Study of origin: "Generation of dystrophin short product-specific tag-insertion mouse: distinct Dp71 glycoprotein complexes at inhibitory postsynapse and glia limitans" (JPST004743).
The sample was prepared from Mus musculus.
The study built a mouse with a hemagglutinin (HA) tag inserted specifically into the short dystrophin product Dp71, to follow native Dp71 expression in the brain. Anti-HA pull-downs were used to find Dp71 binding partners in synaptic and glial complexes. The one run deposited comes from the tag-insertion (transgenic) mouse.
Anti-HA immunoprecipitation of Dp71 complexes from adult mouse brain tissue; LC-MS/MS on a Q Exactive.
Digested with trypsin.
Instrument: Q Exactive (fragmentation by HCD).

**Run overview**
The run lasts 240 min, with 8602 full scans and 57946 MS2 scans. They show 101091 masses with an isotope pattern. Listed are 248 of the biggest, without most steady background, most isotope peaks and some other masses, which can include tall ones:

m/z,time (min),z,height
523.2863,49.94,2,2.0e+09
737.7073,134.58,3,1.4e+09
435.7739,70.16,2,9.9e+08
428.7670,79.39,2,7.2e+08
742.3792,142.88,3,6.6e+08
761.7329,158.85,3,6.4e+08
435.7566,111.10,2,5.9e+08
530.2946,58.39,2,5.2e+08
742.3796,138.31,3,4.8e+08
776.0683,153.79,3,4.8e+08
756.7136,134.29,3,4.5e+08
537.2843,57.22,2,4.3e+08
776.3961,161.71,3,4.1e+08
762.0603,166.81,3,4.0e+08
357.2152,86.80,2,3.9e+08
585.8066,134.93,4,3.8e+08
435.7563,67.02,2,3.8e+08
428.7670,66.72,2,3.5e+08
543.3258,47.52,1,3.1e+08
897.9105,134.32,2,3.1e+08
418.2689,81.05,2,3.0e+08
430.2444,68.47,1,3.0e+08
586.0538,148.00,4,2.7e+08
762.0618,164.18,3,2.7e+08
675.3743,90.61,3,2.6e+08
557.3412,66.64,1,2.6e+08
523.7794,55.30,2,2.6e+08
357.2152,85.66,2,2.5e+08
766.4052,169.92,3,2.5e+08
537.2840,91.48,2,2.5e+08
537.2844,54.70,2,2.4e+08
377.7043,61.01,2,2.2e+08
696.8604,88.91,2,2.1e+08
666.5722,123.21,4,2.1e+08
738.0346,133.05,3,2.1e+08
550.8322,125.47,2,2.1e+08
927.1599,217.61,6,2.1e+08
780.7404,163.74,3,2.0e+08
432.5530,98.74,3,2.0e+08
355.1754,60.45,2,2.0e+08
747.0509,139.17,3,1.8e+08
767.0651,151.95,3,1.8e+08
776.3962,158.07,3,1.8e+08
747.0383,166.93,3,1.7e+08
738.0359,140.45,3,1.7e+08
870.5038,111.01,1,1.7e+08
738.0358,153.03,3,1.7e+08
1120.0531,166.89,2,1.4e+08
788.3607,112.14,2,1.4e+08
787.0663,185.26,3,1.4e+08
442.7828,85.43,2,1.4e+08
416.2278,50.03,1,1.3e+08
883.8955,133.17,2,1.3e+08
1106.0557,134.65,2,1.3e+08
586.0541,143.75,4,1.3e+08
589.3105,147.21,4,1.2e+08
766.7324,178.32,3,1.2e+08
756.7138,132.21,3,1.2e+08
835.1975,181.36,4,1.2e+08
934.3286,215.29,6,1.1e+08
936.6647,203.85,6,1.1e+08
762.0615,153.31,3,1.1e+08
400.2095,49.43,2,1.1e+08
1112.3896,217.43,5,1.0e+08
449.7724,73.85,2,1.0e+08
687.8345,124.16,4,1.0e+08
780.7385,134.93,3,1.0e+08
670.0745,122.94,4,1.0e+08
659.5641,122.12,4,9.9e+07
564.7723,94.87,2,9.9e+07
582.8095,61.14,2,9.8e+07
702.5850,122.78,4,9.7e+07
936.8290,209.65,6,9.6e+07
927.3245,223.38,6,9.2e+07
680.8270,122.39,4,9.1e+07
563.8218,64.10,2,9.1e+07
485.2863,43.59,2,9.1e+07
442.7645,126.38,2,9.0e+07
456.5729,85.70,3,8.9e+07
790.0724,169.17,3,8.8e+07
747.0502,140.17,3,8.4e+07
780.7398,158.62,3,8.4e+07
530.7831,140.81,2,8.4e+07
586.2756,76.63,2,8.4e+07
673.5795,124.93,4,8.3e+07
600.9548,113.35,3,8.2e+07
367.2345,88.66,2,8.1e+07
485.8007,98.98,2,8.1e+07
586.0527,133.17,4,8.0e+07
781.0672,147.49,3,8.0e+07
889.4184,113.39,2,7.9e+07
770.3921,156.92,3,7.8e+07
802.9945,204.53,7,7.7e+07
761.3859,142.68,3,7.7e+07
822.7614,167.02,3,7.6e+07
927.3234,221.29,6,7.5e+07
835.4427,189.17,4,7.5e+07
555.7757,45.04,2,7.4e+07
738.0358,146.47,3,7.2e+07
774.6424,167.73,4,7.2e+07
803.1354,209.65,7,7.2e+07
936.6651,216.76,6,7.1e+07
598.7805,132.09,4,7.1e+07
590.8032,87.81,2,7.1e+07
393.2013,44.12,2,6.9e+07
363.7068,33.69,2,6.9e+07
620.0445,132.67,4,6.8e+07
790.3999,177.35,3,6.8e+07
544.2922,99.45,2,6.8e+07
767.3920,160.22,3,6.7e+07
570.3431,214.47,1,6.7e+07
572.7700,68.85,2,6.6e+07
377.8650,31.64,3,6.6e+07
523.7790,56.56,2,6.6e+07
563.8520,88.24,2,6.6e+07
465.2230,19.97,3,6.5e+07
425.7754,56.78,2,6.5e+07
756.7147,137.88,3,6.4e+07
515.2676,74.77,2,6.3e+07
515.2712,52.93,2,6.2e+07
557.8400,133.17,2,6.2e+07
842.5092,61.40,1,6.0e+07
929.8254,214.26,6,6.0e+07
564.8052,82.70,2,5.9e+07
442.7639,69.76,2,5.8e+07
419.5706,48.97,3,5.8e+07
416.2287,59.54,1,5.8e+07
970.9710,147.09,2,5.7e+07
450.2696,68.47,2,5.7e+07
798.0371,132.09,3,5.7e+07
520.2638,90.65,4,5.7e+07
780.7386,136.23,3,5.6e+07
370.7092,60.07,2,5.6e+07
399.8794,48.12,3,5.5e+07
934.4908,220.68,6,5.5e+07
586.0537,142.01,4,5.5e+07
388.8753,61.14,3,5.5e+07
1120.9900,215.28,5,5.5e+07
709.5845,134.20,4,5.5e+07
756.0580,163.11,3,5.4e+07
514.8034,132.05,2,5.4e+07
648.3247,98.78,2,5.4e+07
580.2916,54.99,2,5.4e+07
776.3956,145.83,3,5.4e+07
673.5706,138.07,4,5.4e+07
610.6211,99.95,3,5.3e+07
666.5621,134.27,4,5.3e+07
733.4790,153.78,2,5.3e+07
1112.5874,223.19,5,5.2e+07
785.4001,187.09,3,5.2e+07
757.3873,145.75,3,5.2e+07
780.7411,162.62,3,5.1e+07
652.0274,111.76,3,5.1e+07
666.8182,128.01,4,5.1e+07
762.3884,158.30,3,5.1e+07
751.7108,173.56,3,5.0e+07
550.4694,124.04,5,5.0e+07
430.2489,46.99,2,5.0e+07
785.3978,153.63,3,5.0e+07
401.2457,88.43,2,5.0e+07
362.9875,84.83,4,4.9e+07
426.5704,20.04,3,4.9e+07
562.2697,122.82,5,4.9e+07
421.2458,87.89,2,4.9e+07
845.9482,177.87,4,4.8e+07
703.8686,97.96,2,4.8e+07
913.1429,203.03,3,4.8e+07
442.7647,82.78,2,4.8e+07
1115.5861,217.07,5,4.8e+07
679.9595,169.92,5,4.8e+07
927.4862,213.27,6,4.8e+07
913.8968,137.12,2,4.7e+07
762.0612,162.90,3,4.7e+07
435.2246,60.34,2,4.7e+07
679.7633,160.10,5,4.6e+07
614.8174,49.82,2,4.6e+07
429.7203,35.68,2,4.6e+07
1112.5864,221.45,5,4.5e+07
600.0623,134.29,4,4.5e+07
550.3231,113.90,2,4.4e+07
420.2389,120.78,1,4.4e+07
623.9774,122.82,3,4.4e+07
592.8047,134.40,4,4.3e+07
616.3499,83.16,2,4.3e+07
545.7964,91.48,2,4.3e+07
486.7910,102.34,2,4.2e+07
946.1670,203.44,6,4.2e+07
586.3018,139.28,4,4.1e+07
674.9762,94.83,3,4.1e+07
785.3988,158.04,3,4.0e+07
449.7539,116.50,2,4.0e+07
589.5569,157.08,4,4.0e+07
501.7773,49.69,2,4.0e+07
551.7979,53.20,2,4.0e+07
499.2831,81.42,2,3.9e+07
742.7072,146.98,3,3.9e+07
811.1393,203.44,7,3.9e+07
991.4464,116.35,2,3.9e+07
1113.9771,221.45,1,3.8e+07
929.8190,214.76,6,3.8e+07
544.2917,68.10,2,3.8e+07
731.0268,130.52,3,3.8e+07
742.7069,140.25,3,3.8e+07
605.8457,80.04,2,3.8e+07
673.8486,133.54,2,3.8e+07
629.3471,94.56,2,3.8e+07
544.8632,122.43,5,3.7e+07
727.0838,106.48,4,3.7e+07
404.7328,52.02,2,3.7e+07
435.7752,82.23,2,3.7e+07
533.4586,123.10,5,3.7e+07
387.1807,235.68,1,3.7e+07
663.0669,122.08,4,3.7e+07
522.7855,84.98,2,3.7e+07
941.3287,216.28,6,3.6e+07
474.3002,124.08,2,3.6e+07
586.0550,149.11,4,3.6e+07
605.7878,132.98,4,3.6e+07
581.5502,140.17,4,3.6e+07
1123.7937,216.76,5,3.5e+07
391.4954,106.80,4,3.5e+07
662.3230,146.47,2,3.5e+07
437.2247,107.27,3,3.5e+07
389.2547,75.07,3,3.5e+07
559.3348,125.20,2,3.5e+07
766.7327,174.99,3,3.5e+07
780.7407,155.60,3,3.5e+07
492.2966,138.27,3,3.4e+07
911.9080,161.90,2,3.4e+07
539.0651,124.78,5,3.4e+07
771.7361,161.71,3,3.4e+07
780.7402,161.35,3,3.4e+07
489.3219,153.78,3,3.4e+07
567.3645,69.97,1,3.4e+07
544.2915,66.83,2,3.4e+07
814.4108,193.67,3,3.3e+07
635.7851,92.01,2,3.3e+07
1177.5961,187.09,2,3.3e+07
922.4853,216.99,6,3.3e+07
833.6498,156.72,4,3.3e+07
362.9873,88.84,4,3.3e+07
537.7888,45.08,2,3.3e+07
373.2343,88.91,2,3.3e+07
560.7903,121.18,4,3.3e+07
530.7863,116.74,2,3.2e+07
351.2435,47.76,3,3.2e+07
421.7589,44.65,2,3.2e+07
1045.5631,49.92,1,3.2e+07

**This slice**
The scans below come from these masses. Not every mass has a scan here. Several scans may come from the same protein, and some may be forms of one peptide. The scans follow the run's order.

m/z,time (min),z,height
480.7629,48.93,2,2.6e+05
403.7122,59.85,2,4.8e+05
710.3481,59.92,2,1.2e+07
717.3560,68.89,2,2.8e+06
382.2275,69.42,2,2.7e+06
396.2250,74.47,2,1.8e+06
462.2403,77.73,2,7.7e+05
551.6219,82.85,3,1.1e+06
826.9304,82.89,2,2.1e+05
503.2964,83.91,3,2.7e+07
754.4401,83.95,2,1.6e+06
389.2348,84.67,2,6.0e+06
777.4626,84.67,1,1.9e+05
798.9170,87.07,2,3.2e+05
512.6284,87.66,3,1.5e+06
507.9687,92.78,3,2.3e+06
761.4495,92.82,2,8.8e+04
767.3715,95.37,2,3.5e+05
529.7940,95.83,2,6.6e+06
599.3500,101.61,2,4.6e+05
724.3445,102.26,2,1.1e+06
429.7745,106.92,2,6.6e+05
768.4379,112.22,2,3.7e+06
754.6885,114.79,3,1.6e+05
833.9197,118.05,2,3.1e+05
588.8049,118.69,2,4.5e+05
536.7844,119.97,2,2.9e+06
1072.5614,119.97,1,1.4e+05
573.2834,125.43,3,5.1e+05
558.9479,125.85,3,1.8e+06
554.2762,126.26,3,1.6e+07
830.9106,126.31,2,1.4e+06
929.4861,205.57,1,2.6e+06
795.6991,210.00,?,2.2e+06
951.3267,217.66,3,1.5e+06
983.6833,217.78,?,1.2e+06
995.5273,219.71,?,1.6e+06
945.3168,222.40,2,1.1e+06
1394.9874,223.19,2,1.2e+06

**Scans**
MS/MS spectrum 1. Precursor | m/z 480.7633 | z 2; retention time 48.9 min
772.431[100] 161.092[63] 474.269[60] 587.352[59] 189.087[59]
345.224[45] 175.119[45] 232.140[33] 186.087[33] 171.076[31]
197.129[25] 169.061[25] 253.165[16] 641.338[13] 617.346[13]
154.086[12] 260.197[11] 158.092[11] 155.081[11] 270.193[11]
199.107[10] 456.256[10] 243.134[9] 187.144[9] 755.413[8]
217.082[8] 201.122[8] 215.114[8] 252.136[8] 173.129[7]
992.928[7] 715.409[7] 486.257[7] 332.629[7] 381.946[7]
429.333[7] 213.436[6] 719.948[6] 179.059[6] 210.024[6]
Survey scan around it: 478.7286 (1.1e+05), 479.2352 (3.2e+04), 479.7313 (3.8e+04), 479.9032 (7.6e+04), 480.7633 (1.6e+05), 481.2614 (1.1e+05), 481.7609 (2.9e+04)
Peaks accounted for: {"y1-NH3": 158.092, "a2": 161.092, "b2-H2O": 171.076, "y1": 175.119, "internal-GQ": 186.087, "b2": 189.087, "y2-NH3": 215.114, "y2": 232.140, "internal-LE": 243.134, "y3": 345.224, "y4-H2O": 456.256, "y4": 474.269, "y5": 587.352, "y6": 715.409, "y7": 772.431}
Shortlist: {"STGQLELGR": "strong, 90%"}

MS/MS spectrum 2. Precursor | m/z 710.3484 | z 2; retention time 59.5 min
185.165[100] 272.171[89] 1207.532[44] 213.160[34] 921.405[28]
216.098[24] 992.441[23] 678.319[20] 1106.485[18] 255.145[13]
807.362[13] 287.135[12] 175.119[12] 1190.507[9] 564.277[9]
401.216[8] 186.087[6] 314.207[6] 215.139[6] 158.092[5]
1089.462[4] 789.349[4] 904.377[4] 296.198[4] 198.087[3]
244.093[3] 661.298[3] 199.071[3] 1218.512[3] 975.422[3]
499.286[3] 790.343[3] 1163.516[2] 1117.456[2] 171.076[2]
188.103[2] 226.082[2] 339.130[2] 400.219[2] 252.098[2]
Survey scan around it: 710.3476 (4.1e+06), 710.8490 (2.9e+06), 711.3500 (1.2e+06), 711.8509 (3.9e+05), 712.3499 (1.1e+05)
Peaks accounted for: {"y1-NH3": 158.092, "y1": 175.119, "a2": 185.165, "internal-NA": 186.087, "internal-TN-CO": 188.103, "internal-TN-H2O": 198.087, "b2": 213.160, "internal-IT": 215.139, "internal-TN": 216.098, "internal-NE-H2O": 226.082, "internal-NE": 244.093, "y2-NH3": 255.145, "y2": 272.171, "internal-TNA": 287.135, "b3-H2O": 296.198, "b3": 314.207, "internal-ITNA": 400.219, "y3": 401.216, "b5": 499.286, "y4": 564.277, "y5-NH3": 661.298, "y5": 678.319, "y6-H2O": 789.349, "y6-NH3": 790.343, "y6": 807.362, "y7-NH3": 904.377, "y7": 921.405, "y8-NH3": 975.422, "y8": 992.441, "y9-NH3": 1089.462, "y9": 1106.485, "y10-NH3": 1190.507, "y10": 1207.532}
Shortlist: {"VITNANENYEPR": "very strong, 99%"}

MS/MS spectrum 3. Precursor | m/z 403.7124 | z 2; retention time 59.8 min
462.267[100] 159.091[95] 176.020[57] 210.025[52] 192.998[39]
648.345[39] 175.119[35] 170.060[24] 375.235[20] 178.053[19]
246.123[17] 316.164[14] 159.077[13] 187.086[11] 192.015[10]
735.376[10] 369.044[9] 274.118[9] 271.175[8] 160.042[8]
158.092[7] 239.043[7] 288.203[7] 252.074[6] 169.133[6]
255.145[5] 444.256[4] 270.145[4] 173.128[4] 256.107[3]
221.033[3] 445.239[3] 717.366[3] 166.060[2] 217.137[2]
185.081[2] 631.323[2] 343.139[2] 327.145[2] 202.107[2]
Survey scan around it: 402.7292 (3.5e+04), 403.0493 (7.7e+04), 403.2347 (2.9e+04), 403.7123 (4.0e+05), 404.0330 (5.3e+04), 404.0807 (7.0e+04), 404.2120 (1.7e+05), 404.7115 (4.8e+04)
Peaks accounted for: {"y1-NH3": 158.092, "b2": 159.077, "immonium W": 159.091, "y1": 175.119, "internal-SW-CO": 246.123, "internal-SW-H2O": 256.107, "y2-NH3": 271.175, "internal-SW": 274.118, "y2": 288.203, "y5-NH3(2+)": 316.164, "b3-H2O": 327.145, "y3": 375.235, "y4-H2O": 444.256, "y4-NH3": 445.239, "y4": 462.267, "y5-NH3": 631.323, "y5": 648.345, "y6-H2O": 717.366, "y6": 735.376}
Shortlist: {"ASWSSLR": "very strong, 99%"}

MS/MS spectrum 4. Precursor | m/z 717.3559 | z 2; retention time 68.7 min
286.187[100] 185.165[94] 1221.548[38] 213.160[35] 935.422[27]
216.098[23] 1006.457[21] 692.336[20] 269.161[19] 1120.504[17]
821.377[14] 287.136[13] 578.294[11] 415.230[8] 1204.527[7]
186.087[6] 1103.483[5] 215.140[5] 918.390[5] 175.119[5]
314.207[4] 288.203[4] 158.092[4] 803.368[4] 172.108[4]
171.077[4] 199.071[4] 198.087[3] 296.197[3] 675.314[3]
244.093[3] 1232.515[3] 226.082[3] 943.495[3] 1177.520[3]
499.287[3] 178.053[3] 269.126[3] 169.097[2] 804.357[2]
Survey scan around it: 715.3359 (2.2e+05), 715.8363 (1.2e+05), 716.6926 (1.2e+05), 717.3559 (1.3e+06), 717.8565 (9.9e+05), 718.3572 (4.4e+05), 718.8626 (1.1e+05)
Against scan 2, this peptide measures about 14.02 Da heavier. Shared peaks include scan 2's b2, b3 and b5. Shifted by that mass: that scan's y2 to 286.187, y3 to 415.230, y4 to 578.294, y5 to 692.336, y6 to 821.377.
Peaks accounted for: {"internal-NA-CO": 158.092, "y1-NH3": 172.108, "a2": 185.165, "internal-NA": 186.087, "internal-TN-H2O": 198.087, "b2": 213.160, "internal-IT": 215.140, "internal-TN": 216.098, "internal-NE-H2O": 226.082, "internal-NE": 244.093, "internal-TNA-H2O": 269.126, "y2-NH3": 269.161, "y2": 286.187, "internal-TNA": 287.136, "b3-H2O": 296.197, "b3": 314.207, "y3": 415.230, "b5": 499.287, "y4": 578.294, "y5-NH3": 675.314, "y5": 692.336, "y6-H2O": 803.368, "y6-NH3": 804.357, "y6": 821.377, "y7-NH3": 918.390, "y7": 935.422, "y8": 1006.457, "y9-NH3": 1103.483, "y9": 1120.504, "y10-NH3": 1204.527, "y10": 1221.548}
Shortlist: {"VITNANENYEPR(me)": "moderate, 70%", "something else": "very weak, 30%"}

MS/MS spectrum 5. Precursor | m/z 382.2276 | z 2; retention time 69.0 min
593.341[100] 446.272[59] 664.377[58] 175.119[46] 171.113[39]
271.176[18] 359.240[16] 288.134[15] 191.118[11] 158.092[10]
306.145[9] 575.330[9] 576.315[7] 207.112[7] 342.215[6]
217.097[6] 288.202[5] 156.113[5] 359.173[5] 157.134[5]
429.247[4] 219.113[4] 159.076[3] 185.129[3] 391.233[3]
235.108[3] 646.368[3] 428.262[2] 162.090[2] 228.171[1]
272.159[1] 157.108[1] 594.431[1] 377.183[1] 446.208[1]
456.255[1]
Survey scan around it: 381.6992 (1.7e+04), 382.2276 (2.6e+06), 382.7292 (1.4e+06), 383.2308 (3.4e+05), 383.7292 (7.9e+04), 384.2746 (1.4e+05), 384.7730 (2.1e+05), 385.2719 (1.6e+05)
Peaks accounted for: {"y1-H2O": 157.108, "internal-AL-CO": 157.134, "y1-NH3": 158.092, "internal-SA": 159.076, "b2": 171.113, "y1": 175.119, "internal-AL": 185.129, "internal-AF-CO": 191.118, "internal-FS-CO": 207.112, "internal-FS-H2O": 217.097, "internal-AF": 219.113, "internal-FS": 235.108, "y2-NH3": 271.176, "internal-SAL": 272.159, "internal-AFS-H2O": 288.134, "y2": 288.202, "internal-AFS": 306.145, "y3-NH3": 342.215, "y3": 359.240, "internal-AFSA": 377.183, "y4-H2O": 428.262, "y4-NH3": 429.247, "y4": 446.272, "y5-H2O": 575.330, "y5-NH3": 576.315, "y5": 593.341, "y6-H2O": 646.368, "y6": 664.377}
Shortlist: {"VAFSALR": "very strong, 99%"}

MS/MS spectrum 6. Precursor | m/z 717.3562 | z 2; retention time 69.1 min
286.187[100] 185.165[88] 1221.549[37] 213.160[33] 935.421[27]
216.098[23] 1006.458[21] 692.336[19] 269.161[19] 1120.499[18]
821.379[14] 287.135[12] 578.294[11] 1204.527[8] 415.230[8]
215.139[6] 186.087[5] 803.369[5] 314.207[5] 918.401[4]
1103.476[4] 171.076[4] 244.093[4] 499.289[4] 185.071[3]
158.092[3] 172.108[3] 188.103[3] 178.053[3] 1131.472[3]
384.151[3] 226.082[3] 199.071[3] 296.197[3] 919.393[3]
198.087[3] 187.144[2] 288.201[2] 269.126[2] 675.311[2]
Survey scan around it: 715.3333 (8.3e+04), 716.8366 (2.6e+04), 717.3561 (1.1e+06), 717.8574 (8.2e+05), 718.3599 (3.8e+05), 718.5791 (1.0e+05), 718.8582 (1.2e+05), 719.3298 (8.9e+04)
Relative to scan 2, the neutral mass is about 14.02 Da heavier. Shared peaks include scan 2's b2, b3 and b5. Shifted by that mass: that scan's y2 to 286.187, y3 to 415.230, y4 to 578.294, y5 to 692.336, y6 to 821.379.
Peaks accounted for: {"internal-NA-CO": 158.092, "y1-NH3": 172.108, "a2": 185.165, "internal-NA": 186.087, "internal-IT-CO": 187.144, "internal-TN-CO": 188.103, "internal-TN-H2O": 198.087, "b2": 213.160, "internal-IT": 215.139, "internal-TN": 216.098, "internal-NE-H2O": 226.082, "internal-NE": 244.093, "internal-TNA-H2O": 269.126, "y2-NH3": 269.161, "y2": 286.187, "internal-TNA": 287.135, "b3-H2O": 296.197, "b3": 314.207, "y3": 415.230, "b5": 499.289, "y4": 578.294, "y5-NH3": 675.311, "y5": 692.336, "y6-H2O": 803.369, "y6": 821.379, "y7-NH3": 918.401, "y7": 935.421, "y8": 1006.458, "y9-NH3": 1103.476, "y9": 1120.499, "y10-NH3": 1204.527, "y10": 1221.549}
Shortlist: {"VITNANENYEPR(me)": "strong, 90%"}

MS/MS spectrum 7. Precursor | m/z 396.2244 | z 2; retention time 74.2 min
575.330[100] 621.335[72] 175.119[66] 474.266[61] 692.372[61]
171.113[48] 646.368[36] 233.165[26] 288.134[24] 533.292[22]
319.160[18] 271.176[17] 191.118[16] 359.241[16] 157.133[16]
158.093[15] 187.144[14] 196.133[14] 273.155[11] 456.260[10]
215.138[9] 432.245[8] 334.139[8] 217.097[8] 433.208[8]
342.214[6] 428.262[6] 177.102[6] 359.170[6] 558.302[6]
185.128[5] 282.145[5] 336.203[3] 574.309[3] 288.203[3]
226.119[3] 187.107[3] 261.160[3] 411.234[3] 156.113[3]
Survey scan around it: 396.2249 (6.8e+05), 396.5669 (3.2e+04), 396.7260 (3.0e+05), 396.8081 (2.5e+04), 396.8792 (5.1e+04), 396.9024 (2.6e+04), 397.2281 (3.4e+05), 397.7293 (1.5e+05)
Compared with scan 5, the neutral mass is about 27.99 Da heavier. Recurring here: that scan's b2, y1, y2 and y3. Shifted by that mass: scan 5's y4 to 474.266, y5 to 621.335, y6 to 692.372.
Peaks accounted for: {"internal-AL-CO": 157.133, "y1-NH3": 158.093, "b2": 171.113, "y1": 175.119, "internal-AL": 185.128, "y2-NH3": 271.176, "y2": 288.203, "internal-AFS(fo)": 334.139, "y3-NH3": 342.214, "y3": 359.241, "b4": 433.208, "y4-H2O": 456.260, "y4": 474.266, "y5": 621.335, "y6": 692.372}
Shortlist: {"VAFS(fo)ALR": "strong, 90%"}

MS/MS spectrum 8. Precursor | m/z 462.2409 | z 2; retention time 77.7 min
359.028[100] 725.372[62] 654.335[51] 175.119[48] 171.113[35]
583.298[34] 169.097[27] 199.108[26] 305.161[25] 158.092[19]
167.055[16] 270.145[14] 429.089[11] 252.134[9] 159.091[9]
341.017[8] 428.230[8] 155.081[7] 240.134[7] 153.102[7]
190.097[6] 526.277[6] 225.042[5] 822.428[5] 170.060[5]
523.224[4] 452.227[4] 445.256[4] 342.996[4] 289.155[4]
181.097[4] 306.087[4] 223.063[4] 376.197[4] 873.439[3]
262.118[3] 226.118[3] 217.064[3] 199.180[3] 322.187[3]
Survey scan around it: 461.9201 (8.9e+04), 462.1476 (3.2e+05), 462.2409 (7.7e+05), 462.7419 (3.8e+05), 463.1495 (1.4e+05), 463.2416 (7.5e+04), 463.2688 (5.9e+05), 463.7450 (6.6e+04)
Peaks accounted for: {"y1-NH3": 158.092, "internal-PA": 169.097, "a2": 171.113, "y1": 175.119, "b2-H2O": 181.097, "b2": 199.108, "internal-PAA": 240.134, "b3-H2O": 252.134, "internal-GGF": 262.118, "b3": 270.145, "y2-NH3": 305.161, "y2": 322.187, "y3-NH3": 452.227, "y4": 526.277, "y5": 583.298, "y6": 654.335, "y7": 725.372, "y8": 822.428}
Shortlist: {"TPAAGGFFR": "very strong, 99%"}

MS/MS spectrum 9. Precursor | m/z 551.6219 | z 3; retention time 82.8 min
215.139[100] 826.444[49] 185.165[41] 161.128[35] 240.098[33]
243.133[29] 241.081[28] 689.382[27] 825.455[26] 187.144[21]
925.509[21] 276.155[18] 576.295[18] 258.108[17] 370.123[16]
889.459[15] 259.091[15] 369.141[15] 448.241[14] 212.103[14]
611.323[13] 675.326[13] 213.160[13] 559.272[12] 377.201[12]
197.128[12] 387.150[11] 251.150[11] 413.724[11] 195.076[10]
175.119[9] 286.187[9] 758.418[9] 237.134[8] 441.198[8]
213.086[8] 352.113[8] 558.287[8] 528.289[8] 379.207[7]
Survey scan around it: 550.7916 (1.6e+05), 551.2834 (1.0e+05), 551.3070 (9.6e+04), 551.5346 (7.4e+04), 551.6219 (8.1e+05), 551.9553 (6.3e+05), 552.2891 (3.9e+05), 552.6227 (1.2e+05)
Peaks accounted for: no ion series assigned
Shortlist: not identified

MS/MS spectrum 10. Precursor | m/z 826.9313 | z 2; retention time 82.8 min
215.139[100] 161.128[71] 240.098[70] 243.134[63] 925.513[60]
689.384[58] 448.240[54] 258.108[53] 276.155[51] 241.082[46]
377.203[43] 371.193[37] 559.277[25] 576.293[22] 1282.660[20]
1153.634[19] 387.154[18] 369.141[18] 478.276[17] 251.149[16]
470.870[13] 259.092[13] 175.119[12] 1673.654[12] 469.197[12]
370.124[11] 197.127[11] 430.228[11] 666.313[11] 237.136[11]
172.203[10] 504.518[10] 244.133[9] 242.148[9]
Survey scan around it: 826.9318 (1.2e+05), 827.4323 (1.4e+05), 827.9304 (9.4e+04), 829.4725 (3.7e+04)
Peaks accounted for: no ion series assigned
Shortlist: unassigned

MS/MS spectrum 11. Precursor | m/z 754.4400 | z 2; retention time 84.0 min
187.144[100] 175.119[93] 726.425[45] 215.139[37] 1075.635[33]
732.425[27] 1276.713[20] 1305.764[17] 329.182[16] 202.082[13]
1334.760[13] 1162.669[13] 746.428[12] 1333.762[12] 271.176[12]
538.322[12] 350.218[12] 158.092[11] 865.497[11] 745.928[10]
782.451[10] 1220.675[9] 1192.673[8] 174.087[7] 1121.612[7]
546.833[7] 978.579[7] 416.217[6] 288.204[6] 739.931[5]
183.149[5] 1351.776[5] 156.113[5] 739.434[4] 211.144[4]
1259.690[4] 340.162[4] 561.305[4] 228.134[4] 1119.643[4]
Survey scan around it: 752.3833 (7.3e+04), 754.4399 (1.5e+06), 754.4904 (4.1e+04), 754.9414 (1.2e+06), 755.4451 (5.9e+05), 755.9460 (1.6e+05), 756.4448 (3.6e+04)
Peaks accounted for: {"y1-NH3": 158.092, "internal-NS-CO": 174.087, "y1": 175.119, "internal-PL-CO": 183.149, "a2": 187.144, "internal-NS": 202.082, "internal-PL": 211.144, "b2": 215.139, "internal-IN": 228.134, "y2-NH3": 271.176, "y2": 288.204, "b3": 329.182, "internal-PNQ": 340.162, "b4": 416.217, "y9-NH3(2+)": 538.322, "y9(2+)": 546.833, "b10(2+)": 561.305, "y6": 726.425, "prec-NH3(2+)": 745.928, "prec-NH3(2+) isotope": 746.428, "b7": 782.451, "y7-NH3": 865.497, "y8-NH3": 978.579, "y9-NH3": 1075.635, "b10": 1121.612, "y10-NH3": 1162.669, "a11": 1192.673, "b11": 1220.675, "y11-NH3": 1276.713, "a12": 1305.764, "b12": 1333.762, "b12 isotope": 1334.760}
Shortlist: {"TINSPLRPNQVIR": "very strong, 99%"}

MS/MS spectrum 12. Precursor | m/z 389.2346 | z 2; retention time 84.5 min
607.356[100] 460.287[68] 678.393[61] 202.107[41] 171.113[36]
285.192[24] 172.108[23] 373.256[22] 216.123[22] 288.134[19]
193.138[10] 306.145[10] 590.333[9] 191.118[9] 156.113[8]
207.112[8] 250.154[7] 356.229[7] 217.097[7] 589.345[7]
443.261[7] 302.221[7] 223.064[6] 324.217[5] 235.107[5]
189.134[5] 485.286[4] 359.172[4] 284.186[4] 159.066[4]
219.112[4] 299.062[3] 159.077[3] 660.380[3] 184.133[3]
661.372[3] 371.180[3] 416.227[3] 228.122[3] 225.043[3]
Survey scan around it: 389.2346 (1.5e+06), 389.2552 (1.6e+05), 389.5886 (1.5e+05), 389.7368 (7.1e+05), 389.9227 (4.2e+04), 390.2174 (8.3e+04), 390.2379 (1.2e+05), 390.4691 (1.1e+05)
Against scan 5, this peptide measures about 14.01 Da heavier. Recurring here: that scan's b2. Moved by the same mass: that scan's y1 to 189.134, y2 to 302.221, y3 to 373.256, y4 to 460.287, y5 to 607.356.
Peaks accounted for: {"internal-SA": 159.077, "b2": 171.113, "y1-NH3": 172.108, "y1": 189.134, "internal-AF-CO": 191.118, "internal-FS-CO": 207.112, "internal-FS-H2O": 217.097, "internal-AF": 219.112, "internal-FS": 235.107, "y2-NH3": 285.192, "internal-AFS-H2O": 288.134, "y2": 302.221, "internal-AFS": 306.145, "y3-NH3": 356.229, "y3": 373.256, "y4-NH3": 443.261, "y4": 460.287, "y5-NH3": 590.333, "y5": 607.356, "y6-H2O": 660.380, "y6-NH3": 661.372, "y6": 678.393}
Shortlist: {"VAFSALR(me)": "strong, 90%"}

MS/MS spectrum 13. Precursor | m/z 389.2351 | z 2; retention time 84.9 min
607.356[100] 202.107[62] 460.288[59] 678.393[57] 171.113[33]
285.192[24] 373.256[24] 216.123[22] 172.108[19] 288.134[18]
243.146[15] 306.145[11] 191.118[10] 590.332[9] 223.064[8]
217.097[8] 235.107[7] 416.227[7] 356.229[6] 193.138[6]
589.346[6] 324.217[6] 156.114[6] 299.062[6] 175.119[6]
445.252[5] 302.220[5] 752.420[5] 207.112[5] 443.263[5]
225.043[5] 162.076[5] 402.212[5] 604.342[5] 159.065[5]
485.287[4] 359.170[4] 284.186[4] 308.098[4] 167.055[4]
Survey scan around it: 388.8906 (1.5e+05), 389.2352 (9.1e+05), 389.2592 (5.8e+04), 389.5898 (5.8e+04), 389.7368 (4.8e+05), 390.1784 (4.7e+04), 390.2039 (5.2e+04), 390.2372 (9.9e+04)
The same precursor as scan 12 and at about the same time. Shared peaks include scan 12's b2, y2, y3, y4, y5 and y6.
Peaks accounted for: {"b2": 171.113, "y1-NH3": 172.108, "internal-FS-CO": 207.112, "internal-FS-H2O": 217.097, "internal-FS": 235.107, "y2-NH3": 285.192, "internal-AFS-H2O": 288.134, "y2": 302.220, "internal-AFS": 306.145, "y3-NH3": 356.229, "y3": 373.256, "y4-NH3": 443.263, "y4": 460.288, "y5-NH3": 590.332, "y5": 607.356, "y6": 678.393}
Shortlist: {"VAFSALR(me)": "strong, 85%", "something else": "very weak, 15%"}

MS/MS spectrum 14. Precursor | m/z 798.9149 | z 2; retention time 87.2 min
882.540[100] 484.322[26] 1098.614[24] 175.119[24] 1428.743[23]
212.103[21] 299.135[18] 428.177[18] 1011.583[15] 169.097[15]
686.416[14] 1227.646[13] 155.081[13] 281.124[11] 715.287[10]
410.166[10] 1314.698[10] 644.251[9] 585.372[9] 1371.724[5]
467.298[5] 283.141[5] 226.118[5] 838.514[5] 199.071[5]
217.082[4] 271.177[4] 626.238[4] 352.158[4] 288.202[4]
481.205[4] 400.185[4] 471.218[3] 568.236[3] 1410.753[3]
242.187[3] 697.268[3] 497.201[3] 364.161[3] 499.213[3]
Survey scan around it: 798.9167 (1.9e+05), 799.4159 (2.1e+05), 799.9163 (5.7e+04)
Peaks accounted for: {"internal-PG": 155.081, "b2": 169.097, "y1": 175.119, "internal-SE-H2O": 199.071, "internal-PGG": 212.103, "internal-SE": 217.082, "b3": 226.118, "y2-NH3": 271.177, "b4": 283.141, "y2": 288.202, "internal-PGGS": 299.135, "b5-H2O": 352.158, "internal-PGGSE": 428.177, "y4-NH3": 467.298, "a6": 471.218, "b6-H2O": 481.205, "y4": 484.322, "b6": 499.213, "b7-H2O": 568.236, "y5": 585.372, "y6": 686.416, "b8-H2O": 697.268, "b8": 715.287, "y8": 882.540, "y9": 1011.583, "y10": 1098.614, "y11": 1227.646, "y12": 1314.698, "y13": 1371.724, "y14": 1428.743}
Shortlist: {"APGGSESEPVTTPVLR": "very strong, 99%"}

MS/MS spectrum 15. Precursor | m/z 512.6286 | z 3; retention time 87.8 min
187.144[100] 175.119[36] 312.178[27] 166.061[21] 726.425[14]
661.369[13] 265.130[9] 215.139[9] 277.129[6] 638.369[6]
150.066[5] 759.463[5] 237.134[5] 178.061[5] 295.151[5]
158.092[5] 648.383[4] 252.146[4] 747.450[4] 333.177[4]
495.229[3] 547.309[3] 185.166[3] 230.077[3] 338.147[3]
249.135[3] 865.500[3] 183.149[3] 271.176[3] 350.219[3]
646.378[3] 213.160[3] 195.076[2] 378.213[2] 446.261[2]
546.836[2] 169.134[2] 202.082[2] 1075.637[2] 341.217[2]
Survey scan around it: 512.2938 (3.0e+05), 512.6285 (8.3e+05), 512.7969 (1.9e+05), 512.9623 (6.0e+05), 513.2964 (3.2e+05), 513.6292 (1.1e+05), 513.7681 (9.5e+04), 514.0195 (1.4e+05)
Peaks accounted for: {"y1-NH3": 158.092, "y1": 175.119, "internal-VI-CO": 185.166, "a2": 187.144, "internal-NS(fo)-CO": 202.082, "internal-VI": 213.160, "b2": 215.139, "internal-NS(fo)": 230.077, "y2-NH3": 271.176, "internal-QVI": 341.217, "y9(2+)": 546.836, "y11(2+)": 661.369, "y6": 726.425, "y7-NH3": 865.500, "y9-NH3": 1075.637}
Shortlist: {"TINS(fo)PLRPNQVIR": "weak, 40%", "something else": "weak, 60%"}

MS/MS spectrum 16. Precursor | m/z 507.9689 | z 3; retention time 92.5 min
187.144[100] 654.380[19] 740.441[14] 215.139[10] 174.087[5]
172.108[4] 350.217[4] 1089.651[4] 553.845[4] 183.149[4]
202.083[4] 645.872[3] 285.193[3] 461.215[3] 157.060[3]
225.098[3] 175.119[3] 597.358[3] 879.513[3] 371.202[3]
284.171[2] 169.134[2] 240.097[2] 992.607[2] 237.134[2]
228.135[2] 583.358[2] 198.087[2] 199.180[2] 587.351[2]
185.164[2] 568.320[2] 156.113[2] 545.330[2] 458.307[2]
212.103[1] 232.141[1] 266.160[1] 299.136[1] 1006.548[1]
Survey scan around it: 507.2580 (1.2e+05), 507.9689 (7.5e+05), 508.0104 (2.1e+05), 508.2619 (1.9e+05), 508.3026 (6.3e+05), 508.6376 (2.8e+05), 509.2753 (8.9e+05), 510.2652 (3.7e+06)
Peaks accounted for: no ion series assigned
Shortlist: unknown

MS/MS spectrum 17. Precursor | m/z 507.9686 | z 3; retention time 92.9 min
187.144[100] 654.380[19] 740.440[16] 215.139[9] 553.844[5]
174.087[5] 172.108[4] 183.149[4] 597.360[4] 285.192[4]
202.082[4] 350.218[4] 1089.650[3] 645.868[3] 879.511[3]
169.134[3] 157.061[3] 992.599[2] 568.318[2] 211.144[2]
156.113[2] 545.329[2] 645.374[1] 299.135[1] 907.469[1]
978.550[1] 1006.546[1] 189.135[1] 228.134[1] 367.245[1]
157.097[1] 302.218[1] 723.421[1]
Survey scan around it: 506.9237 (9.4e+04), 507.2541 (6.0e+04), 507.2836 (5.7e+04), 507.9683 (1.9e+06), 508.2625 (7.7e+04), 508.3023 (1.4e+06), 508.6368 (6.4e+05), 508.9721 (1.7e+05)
Compared with scan 11, this peptide measures about 14.02 Da heavier. Recurring here: scan 11's b2. Moved by the same mass, divided by the ion's charge: scan 11's y1 to 189.135, y2 to 302.218, y6 to 740.440, y9(2+) to 553.844.
Peaks accounted for: {"y1-NH3": 172.108, "internal-NS-CO": 174.087, "internal-PL-CO": 183.149, "a2": 187.144, "y1": 189.135, "internal-NS": 202.082, "internal-PL": 211.144, "b2": 215.139, "internal-IN": 228.134, "y2-NH3": 285.192, "internal-NSP": 299.135, "y2": 302.218, "internal-PLR": 367.245, "y9-NH3(2+)": 545.329, "y9(2+)": 553.844, "y10(2+)": 597.360, "y11-H2O(2+)": 645.374, "y11-NH3(2+)": 645.868, "y11(2+)": 654.380, "y6-NH3": 723.421, "y6": 740.440, "b8": 879.511, "y8-NH3": 992.599, "y9-NH3": 1089.650}
Shortlist: {"TINSPLRPNQVIR(me)": "strong, 90%"}

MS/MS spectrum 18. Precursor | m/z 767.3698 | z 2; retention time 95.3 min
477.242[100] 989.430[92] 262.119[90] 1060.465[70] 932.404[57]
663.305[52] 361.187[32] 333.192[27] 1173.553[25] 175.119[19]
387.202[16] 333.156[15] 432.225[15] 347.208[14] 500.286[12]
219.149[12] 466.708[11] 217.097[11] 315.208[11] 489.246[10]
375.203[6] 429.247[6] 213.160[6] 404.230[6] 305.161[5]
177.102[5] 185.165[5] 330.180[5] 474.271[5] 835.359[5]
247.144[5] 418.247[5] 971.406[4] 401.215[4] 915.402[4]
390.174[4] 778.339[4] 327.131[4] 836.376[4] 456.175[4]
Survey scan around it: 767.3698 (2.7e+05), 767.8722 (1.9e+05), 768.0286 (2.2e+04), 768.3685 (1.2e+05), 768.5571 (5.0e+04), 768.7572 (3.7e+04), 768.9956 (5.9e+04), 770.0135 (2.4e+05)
Peaks accounted for: {"y1": 175.119, "internal-VL-CO": 185.165, "internal-VL": 213.160, "internal-FV-CO": 219.149, "internal-FV": 247.144, "b3": 262.119, "internal-GPGD": 327.131, "a4": 333.192, "b4": 361.187, "internal-PGDAD": 456.175, "y10(2+)": 466.708, "b5": 474.271, "y5": 477.242, "y7": 663.305, "y8": 778.339, "y9": 835.359, "y10": 932.404, "y11-H2O": 971.406, "y11": 989.430, "y12": 1060.465, "y13": 1173.553}
Shortlist: {"GGFVLAGPGDADGASSR": "very strong, 99%"}

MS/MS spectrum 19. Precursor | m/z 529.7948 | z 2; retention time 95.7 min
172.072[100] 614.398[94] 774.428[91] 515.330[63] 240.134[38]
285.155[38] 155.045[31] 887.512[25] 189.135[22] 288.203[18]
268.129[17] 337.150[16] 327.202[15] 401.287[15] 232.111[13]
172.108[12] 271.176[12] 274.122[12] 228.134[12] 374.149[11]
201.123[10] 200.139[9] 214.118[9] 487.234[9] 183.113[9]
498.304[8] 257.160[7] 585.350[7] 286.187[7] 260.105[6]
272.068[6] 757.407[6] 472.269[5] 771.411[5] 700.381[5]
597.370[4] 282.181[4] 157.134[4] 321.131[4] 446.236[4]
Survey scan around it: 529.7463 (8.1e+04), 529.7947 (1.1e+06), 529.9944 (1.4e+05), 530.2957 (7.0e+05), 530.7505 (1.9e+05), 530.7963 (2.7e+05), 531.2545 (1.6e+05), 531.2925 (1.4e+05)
Peaks accounted for: {"b2-NH3": 155.045, "b2": 172.072, "y1-NH3": 172.108, "y1": 189.135, "internal-NL-CO": 200.139, "internal-VN": 214.118, "internal-NL": 228.134, "internal-C(cam)V-CO": 232.111, "a3": 257.160, "internal-C(cam)V": 260.105, "b3-NH3": 268.129, "y2-NH3": 271.176, "internal-LC(cam)": 274.122, "b3": 285.155, "y2": 288.203, "internal-VNL": 327.202, "internal-C(cam)VN": 374.149, "y3": 401.287, "internal-NLC(cam)V": 487.234, "y4-NH3": 498.304, "y4": 515.330, "y5-NH3": 597.370, "y5": 614.398, "y6-NH3": 757.407, "y6": 774.428, "y7": 887.512}
Shortlist: {"GNLC(cam)VNLVR(me)": "strong, 90%"}

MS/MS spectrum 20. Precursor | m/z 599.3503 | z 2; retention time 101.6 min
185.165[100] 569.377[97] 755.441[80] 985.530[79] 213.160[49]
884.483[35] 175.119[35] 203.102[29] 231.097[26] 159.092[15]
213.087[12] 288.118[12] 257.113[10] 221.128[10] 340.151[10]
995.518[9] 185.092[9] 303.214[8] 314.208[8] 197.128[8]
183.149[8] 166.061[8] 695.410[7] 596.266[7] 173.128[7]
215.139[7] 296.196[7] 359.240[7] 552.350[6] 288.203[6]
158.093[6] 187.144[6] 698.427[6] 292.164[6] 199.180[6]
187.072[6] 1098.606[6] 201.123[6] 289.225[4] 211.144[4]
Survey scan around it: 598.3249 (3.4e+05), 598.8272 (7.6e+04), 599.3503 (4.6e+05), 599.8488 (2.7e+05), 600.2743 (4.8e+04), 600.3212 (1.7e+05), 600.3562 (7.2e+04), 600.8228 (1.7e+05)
Peaks accounted for: {"y1-NH3": 158.093, "y1": 175.119, "internal-PL-CO": 183.149, "a2": 185.165, "internal-EG": 187.072, "internal-LT-CO": 187.144, "internal-LT-H2O": 197.128, "internal-TE-CO": 203.102, "internal-PL": 211.144, "internal-TE-H2O": 213.087, "b2": 213.160, "internal-LT": 215.139, "internal-TE": 231.097, "internal-TEG": 288.118, "y2": 288.203, "b3-H2O": 296.196, "b3": 314.208, "y3": 359.240, "y5-NH3": 552.350, "y5": 569.377, "y7": 755.441, "y8": 884.483, "y9": 985.530, "y10": 1098.606}
Shortlist: {"VLTEGEPLALR": "very strong, 99%"}

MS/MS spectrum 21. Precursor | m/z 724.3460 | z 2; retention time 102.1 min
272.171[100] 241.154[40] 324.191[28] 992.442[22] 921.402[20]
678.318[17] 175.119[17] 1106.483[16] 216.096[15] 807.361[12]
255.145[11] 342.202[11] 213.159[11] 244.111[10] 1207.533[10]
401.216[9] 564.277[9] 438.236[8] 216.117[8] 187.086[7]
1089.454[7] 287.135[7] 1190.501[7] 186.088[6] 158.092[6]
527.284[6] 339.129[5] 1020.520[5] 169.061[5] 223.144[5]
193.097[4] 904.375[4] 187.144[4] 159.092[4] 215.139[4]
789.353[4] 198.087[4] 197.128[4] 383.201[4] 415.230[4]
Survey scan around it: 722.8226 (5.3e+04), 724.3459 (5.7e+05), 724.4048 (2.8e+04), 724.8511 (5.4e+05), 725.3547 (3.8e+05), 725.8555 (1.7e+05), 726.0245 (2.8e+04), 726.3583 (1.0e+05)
Compared with scan 2, this peptide measures about 28.00 Da heavier. Recurring here: that scan's y3, y4, y5, y6, y7, y8, y9 and y10. Moved by the same mass: that scan's b2 to 241.154, b3 to 342.202, b5 to 527.284.
Peaks accounted for: {"y1-NH3": 158.092, "y1": 175.119, "internal-NA": 186.088, "internal-IT-CO": 187.144, "internal-IT-H2O": 197.128, "internal-TN-H2O": 198.087, "a2": 213.159, "internal-IT": 215.139, "internal-TN": 216.096, "b2-H2O": 223.144, "b2": 241.154, "y2-NH3": 255.145, "y2": 272.171, "internal-TNA": 287.135, "b3-H2O": 324.191, "b3": 342.202, "y3-H2O": 383.201, "y3": 401.216, "b4-H2O": 438.236, "b5": 527.284, "y4": 564.277, "y5": 678.318, "y6-H2O": 789.353, "y6": 807.361, "y7-NH3": 904.375, "y7": 921.402, "y8": 992.442, "y9-NH3": 1089.454, "y9": 1106.483, "y10-NH3": 1190.501, "y10": 1207.533}
Shortlist: {"(fo)-VITNANENYEPR": "strong, 85%", "something else": "very weak, 15%"}

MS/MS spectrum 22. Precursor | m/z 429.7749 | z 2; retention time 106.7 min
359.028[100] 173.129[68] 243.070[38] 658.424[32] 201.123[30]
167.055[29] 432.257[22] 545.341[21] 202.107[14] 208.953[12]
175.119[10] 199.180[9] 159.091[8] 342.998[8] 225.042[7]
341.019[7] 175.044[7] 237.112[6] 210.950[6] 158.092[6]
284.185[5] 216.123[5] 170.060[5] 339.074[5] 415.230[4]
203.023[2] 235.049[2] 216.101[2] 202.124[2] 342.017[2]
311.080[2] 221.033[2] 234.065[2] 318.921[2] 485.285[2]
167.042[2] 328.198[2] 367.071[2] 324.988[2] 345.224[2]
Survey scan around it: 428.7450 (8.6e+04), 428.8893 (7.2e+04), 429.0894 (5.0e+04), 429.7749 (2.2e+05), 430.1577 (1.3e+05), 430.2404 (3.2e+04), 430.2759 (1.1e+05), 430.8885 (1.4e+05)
Peaks accounted for: {"y1-NH3": 158.092, "a2": 173.129, "y1": 175.119, "b2": 201.123, "b2 isotope": 202.124, "y3-NH3": 328.198, "y3": 345.224, "y4-NH3": 415.230, "y4": 432.257, "y5": 545.341, "y6": 658.424}
Shortlist: {"SLLLSGLR": "very strong, 98%"}

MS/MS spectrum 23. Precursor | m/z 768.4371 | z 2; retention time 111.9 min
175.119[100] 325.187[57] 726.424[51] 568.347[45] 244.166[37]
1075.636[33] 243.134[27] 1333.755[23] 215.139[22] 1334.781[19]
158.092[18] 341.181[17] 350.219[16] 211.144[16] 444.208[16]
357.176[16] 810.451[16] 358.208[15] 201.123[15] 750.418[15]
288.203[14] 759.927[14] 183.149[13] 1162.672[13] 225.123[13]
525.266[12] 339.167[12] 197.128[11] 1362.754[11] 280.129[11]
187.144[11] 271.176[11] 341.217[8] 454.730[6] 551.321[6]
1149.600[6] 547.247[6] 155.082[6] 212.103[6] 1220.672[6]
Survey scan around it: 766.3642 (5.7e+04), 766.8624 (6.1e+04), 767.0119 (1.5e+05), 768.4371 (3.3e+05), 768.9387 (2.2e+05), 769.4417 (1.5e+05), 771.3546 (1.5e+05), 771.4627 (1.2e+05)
Compared with scan 11, the neutral mass is about 27.99 Da heavier. The peaks in common include that scan's y1, y2 and y6. Moved by the same mass: that scan's b2 to 243.134, b3 to 357.176, b4 to 444.208, b7 to 810.451, b10 to 1149.600.
Peaks accounted for: {"y1-NH3": 158.092, "y1": 175.119, "internal-PL-CO": 183.149, "internal-PL": 211.144, "internal-PN": 212.103, "a2": 215.139, "b2-H2O": 225.123, "b2": 243.134, "y2-NH3": 271.176, "y2": 288.203, "b3-H2O": 339.167, "internal-QVI": 341.217, "b3": 357.176, "b4": 444.208, "y6": 726.424, "prec-NH3(2+)": 759.927, "b7": 810.451, "y9-NH3": 1075.636, "b10": 1149.600, "y10-NH3": 1162.672}
Shortlist: {"(fo)-TINSPLRPNQVIR": "strong, 90%"}

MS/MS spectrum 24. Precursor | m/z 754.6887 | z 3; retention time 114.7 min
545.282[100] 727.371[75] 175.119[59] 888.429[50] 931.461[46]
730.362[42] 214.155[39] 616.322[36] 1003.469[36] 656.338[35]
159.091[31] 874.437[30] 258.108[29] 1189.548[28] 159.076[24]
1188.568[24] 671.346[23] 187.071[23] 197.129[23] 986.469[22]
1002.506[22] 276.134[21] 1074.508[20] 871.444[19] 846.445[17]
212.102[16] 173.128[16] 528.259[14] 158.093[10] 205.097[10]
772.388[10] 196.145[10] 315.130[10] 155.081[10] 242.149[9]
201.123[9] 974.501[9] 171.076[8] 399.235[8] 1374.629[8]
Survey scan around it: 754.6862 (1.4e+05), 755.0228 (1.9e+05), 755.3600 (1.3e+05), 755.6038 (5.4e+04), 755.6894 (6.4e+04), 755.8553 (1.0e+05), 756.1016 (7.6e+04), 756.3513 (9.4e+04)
Peaks accounted for: {"y1-NH3": 158.093, "internal-GT": 159.076, "immonium W": 159.091, "y1": 175.119, "internal-AD": 187.071, "internal-FG": 205.097, "internal-EQ": 258.108, "internal-AFG": 276.134, "internal-GAAD": 315.130, "b3": 399.235, "y4-NH3": 528.259, "y4": 545.282, "y5": 616.322, "b5": 656.338, "b6": 727.371, "y6": 730.362, "a7": 846.445, "b7": 874.437, "y8": 888.429, "b8": 931.461, "a9": 974.501, "b9": 1002.506, "y9": 1003.469, "y10": 1074.508, "b11": 1188.568, "b13": 1374.629}
Shortlist: {"RLEQEAFGAADADGTNAPSWR": "very strong, 99%"}

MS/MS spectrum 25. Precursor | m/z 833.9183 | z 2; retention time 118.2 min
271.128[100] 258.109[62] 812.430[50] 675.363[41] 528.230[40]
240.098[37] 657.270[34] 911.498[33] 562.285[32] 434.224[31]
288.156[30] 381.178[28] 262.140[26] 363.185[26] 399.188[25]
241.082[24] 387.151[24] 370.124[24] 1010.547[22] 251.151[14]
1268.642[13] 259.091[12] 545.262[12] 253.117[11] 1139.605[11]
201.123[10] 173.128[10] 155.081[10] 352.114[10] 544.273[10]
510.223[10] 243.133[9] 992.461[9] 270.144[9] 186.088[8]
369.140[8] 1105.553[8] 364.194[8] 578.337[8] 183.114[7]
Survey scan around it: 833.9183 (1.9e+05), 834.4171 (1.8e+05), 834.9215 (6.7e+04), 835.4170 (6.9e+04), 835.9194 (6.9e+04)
Peaks accounted for: {"internal-EQ-H2O": 240.098, "internal-EE-H2O": 241.082, "a2": 243.133, "internal-HL": 251.151, "b2-H2O": 253.117, "internal-EQ": 258.109, "internal-EE": 259.091, "y2": 262.140, "b2": 271.128, "y3": 363.185, "internal-EQE-H2O": 369.140, "b3-H2O": 381.178, "internal-EQE": 387.151, "b3": 399.188, "y4": 434.224, "b4-H2O": 510.223, "b4": 528.230, "y5-H2O": 544.273, "y5-NH3": 545.262, "y5": 562.285, "b5": 657.270, "y6": 675.363, "y7": 812.430, "y8": 911.498, "b8": 992.461, "y9": 1010.547, "b9": 1105.553, "y10": 1139.605, "y11": 1268.642}
Shortlist: {"(fo)-LEQEEVVHLQATDK": "strong, 85%", "something else": "very weak, 15%"}

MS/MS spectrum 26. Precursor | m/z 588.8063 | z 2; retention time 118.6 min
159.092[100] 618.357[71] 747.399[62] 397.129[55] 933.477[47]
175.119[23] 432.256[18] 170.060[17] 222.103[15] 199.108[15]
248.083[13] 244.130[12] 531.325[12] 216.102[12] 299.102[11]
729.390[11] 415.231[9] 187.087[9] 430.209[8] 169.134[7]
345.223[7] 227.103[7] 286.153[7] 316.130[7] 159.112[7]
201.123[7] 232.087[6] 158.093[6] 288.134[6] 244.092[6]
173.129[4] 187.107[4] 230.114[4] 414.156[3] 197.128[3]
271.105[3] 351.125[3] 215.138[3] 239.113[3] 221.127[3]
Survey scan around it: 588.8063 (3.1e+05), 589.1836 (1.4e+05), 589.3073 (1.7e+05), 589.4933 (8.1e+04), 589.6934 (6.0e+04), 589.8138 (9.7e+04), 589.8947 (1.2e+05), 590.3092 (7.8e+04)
Peaks accounted for: {"y1-NH3": 158.093, "immonium W": 159.092, "internal-SV-CO": 159.112, "y1": 175.119, "internal-SV": 187.107, "b3": 244.130, "internal-VW": 286.153, "internal-WE-CO": 288.134, "internal-WE": 316.130, "y3": 345.223, "y4-NH3": 415.231, "b4": 430.209, "y4": 432.256, "y5": 531.325, "y6": 618.357, "y7-H2O": 729.390, "y7": 747.399, "y8": 933.477}
Shortlist: {"SGVWESVSGLR": "very strong, 99%"}

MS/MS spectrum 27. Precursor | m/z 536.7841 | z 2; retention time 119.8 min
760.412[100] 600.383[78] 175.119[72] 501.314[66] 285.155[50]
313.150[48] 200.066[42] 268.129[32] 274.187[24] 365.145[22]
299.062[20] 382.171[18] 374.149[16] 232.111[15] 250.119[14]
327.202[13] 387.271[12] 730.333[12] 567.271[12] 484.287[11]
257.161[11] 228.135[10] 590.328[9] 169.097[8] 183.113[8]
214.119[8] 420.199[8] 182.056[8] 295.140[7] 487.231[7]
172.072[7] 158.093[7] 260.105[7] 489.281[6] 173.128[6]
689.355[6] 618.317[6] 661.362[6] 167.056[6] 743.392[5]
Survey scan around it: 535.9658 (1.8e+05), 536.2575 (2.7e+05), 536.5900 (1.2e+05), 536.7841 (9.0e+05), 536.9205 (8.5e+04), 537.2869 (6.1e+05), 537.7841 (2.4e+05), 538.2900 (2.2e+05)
Peaks accounted for: {"y1-NH3": 158.093, "a2": 172.072, "y1": 175.119, "b2-H2O": 182.056, "b2": 200.066, "internal-VN": 214.119, "internal-NL": 228.135, "internal-C(cam)V-CO": 232.111, "y2-NH3": 257.161, "internal-C(cam)V": 260.105, "y2": 274.187, "a3": 285.155, "b3-H2O": 295.140, "b3": 313.150, "internal-VNL": 327.202, "internal-C(cam)VN": 374.149, "y3": 387.271, "y4-NH3": 484.287, "internal-NLC(cam)V": 487.231, "y4": 501.314, "y5": 600.383, "y6-NH3": 743.392, "y6": 760.412}
Shortlist: {"(fo)-GNLC(cam)VNLVR": "strong, 90%"}

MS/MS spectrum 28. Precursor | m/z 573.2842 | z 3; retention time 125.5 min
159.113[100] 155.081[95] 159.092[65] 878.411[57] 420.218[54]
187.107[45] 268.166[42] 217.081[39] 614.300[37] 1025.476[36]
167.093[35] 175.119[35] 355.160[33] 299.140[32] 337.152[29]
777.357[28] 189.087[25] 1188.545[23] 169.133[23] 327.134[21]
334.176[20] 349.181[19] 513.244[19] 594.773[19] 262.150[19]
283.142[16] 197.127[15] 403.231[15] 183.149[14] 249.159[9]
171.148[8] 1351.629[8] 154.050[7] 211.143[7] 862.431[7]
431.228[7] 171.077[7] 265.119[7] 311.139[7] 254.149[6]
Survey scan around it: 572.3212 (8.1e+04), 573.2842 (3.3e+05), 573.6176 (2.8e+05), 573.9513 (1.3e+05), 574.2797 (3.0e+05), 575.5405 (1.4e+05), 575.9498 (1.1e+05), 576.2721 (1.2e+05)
Peaks accounted for: {"a2": 169.133, "y1": 175.119, "b2": 197.127, "b3": 254.149, "y2": 262.150, "internal-PGL": 268.166, "y5-NH3(2+)": 299.140, "internal-GLY": 334.176, "y3": 349.181, "y4": 420.218, "internal-PGLY": 431.228, "y8(2+)": 513.244, "y9(2+)": 594.773, "y5": 614.300, "y6": 777.357, "y7": 878.411, "y8": 1025.476, "y9": 1188.545}
Shortlist: {"VPGLYYFTYH(cam)ASSR": "strong, 90%"}

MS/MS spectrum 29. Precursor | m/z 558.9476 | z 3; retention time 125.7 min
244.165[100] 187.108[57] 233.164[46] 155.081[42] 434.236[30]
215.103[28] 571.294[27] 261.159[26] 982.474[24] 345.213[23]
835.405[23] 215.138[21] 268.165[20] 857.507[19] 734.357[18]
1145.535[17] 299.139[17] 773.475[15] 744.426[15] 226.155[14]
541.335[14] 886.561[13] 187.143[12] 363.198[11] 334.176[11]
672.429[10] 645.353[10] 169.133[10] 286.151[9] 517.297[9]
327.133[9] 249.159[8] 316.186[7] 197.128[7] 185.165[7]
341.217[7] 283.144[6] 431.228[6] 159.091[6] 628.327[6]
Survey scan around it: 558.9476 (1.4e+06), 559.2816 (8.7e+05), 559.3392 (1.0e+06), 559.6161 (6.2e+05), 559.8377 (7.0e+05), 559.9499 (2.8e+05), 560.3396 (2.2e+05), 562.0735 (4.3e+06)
Compared with scan 28, this peptide measures about 43.01 Da lighter. Shared peaks include scan 28's b2. Moved by the same mass: that scan's y5 to 571.294, y6 to 734.357, y7 to 835.405, y8 to 982.474, y9 to 1145.535.
Peaks accounted for: {"a2": 169.133, "b2": 197.128, "a3": 226.155, "internal-PGL": 268.165, "y5(2+)": 286.151, "internal-GLY": 334.176, "y3": 363.198, "internal-PGLY": 431.228, "y4": 434.236, "y5": 571.294, "y6": 734.357, "y7": 835.405, "y8": 982.474, "y9": 1145.535}
Shortlist: {"VPGLYYFTYHASSR(me)": "strong, 85%", "something else": "very weak, 15%"}

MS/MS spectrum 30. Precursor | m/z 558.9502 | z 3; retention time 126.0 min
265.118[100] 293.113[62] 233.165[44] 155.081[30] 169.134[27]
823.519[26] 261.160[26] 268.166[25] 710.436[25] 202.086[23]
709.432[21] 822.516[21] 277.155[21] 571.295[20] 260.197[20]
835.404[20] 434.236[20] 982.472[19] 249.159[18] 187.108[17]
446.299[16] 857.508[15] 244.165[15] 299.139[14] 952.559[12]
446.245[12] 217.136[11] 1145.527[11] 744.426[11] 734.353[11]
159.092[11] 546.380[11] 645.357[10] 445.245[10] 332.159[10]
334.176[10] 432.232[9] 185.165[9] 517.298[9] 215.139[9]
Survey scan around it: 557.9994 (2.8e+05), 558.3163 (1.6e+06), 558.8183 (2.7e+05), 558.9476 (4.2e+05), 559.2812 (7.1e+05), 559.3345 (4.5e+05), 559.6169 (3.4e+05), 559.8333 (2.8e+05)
Peaks accounted for: {"a2": 169.134, "y4": 434.236, "y5": 571.295, "y6": 734.353, "y7": 835.404, "y8": 982.472, "y9": 1145.527}
Shortlist: {"VPGLYYFTYHASSR(me)": "very weak, 35%", "something else": "moderate, 65%"}

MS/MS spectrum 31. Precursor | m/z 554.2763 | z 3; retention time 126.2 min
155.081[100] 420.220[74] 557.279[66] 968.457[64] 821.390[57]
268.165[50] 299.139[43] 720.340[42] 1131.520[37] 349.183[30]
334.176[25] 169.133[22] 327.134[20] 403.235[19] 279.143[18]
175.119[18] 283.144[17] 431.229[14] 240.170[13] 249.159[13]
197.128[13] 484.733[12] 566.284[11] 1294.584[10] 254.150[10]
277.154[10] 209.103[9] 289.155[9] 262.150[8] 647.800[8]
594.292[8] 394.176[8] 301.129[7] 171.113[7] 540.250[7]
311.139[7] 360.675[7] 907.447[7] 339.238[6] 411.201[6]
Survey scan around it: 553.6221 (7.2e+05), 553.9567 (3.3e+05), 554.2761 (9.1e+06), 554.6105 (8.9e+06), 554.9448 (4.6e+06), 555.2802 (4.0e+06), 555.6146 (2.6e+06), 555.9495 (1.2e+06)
Relative to scan 28, this peptide measures about 57.02 Da lighter. Recurring here: that scan's b2, b3, y1, y2, y3 and y4. Shifted by that mass, divided by the ion's charge: scan 28's y5 to 557.279, y6 to 720.340, y7 to 821.390, y8 to 968.457, y8(2+) to 484.733.
Peaks accounted for: {"internal-PG": 155.081, "a2": 169.133, "internal-GL": 171.113, "y1": 175.119, "b2": 197.128, "internal-HA": 209.103, "internal-LY-CO": 249.159, "b3": 254.150, "y2": 262.150, "internal-PGL": 268.165, "internal-LY": 277.154, "y5(2+)": 279.143, "internal-YF-CO": 283.144, "internal-YY-CO": 299.139, "internal-YH": 301.129, "internal-YF": 311.139, "internal-YY": 327.134, "internal-GLY": 334.176, "y3": 349.183, "y6(2+)": 360.675, "y7(2+)": 411.201, "y4": 420.220, "internal-PGLY": 431.229, "y8(2+)": 484.733, "y5-NH3": 540.250, "y5": 557.279, "internal-PGLYY": 594.292, "y10(2+)": 647.800, "y6": 720.340, "y7": 821.390, "y8": 968.457, "y9": 1131.520, "y10": 1294.584}
Shortlist: {"VPGLYYFTYHASSR": "very strong, 99%"}

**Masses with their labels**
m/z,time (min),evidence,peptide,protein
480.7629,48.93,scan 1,STGQLELGR,Agap1
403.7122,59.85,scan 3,ASWSSLR,Rasip1
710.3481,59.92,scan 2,VITNANENYEPR,C1qb
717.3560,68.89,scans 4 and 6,VITNANENYEPR(me),C1qb
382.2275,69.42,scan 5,VAFSALR,C1qb (or a close relative)
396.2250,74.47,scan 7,VAFS(fo)ALR,C1qb (or a close relative)
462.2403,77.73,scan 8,TPAAGGFFR,Jph4
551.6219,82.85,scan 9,unassigned,-
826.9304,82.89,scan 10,unassigned,-
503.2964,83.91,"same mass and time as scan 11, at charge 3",TINSPLRPNQVIR,C1qb
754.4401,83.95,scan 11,TINSPLRPNQVIR,C1qb
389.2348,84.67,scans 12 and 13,VAFSALR(me),C1qb (or a close relative)
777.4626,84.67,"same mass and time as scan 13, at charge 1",VAFSALR(me),C1qb (or a close relative)
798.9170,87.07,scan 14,APGGSESEPVTTPVLR,Jph4
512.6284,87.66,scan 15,TINS(fo)PLRPNQVIR (only a guess),"C1qb, if the peptide is right"
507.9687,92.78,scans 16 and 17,TINSPLRPNQVIR(me),C1qb
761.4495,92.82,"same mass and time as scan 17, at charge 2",TINSPLRPNQVIR(me),C1qb
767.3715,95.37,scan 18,GGFVLAGPGDADGASSR,Jph4
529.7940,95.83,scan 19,GNLC(cam)VNLVR(me),C1qb
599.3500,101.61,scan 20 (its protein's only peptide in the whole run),VLTEGEPLALR,Fcgr1 (rests on one peptide)
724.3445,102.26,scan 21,(fo)-VITNANENYEPR,C1qb
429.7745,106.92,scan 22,SLLLSGLR,Jph4
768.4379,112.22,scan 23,(fo)-TINSPLRPNQVIR,C1qb
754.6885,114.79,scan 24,RLEQEAFGAADADGTNAPSWR,Rasip1
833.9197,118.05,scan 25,(fo)-LEQEEVVHLQATDK,C1qb
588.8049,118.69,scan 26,SGVWESVSGLR,Jph4
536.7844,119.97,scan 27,(fo)-GNLC(cam)VNLVR,C1qb
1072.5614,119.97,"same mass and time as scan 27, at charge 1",(fo)-GNLC(cam)VNLVR,C1qb
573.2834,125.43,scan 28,VPGLYYFTYH(cam)ASSR,C1qb
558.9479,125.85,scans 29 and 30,VPGLYYFTYHASSR(me),C1qb
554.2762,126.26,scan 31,VPGLYYFTYHASSR,C1qb
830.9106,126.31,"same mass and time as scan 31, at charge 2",VPGLYYFTYHASSR,C1qb
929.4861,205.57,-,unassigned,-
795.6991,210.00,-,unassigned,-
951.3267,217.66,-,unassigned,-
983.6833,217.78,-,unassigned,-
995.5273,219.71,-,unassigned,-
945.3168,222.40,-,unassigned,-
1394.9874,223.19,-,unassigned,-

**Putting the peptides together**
- Scans 2, 5, 6, 7, 11, 12, 13, 17, 19, 21, 23, 25, 27, 28, 29 and 31: 6 peptides of Complement C1q subcomponent subunit B (C1qb, P14106). These scans cover residues 120-139, 143-154, 162-184 and 216-229 of its 253 residues. 1 of the peptides could also come from a close relative. Scans 4, 15 and 30 may belong here too.
- Scans 3 and 24: 2 peptides of Ras-interacting protein 1 (Rasip1, Q3U0S6). These scans cover residues 256-276 and 847-853 of its 961 residues.
- Scans 8, 14, 18, 22 and 26: 5 peptides of Junctophilin-4 (Jph4, Q80WT0). These scans cover residues 95-105, 193-209, 212-220, 222-229 and 558-573 of its 628 residues.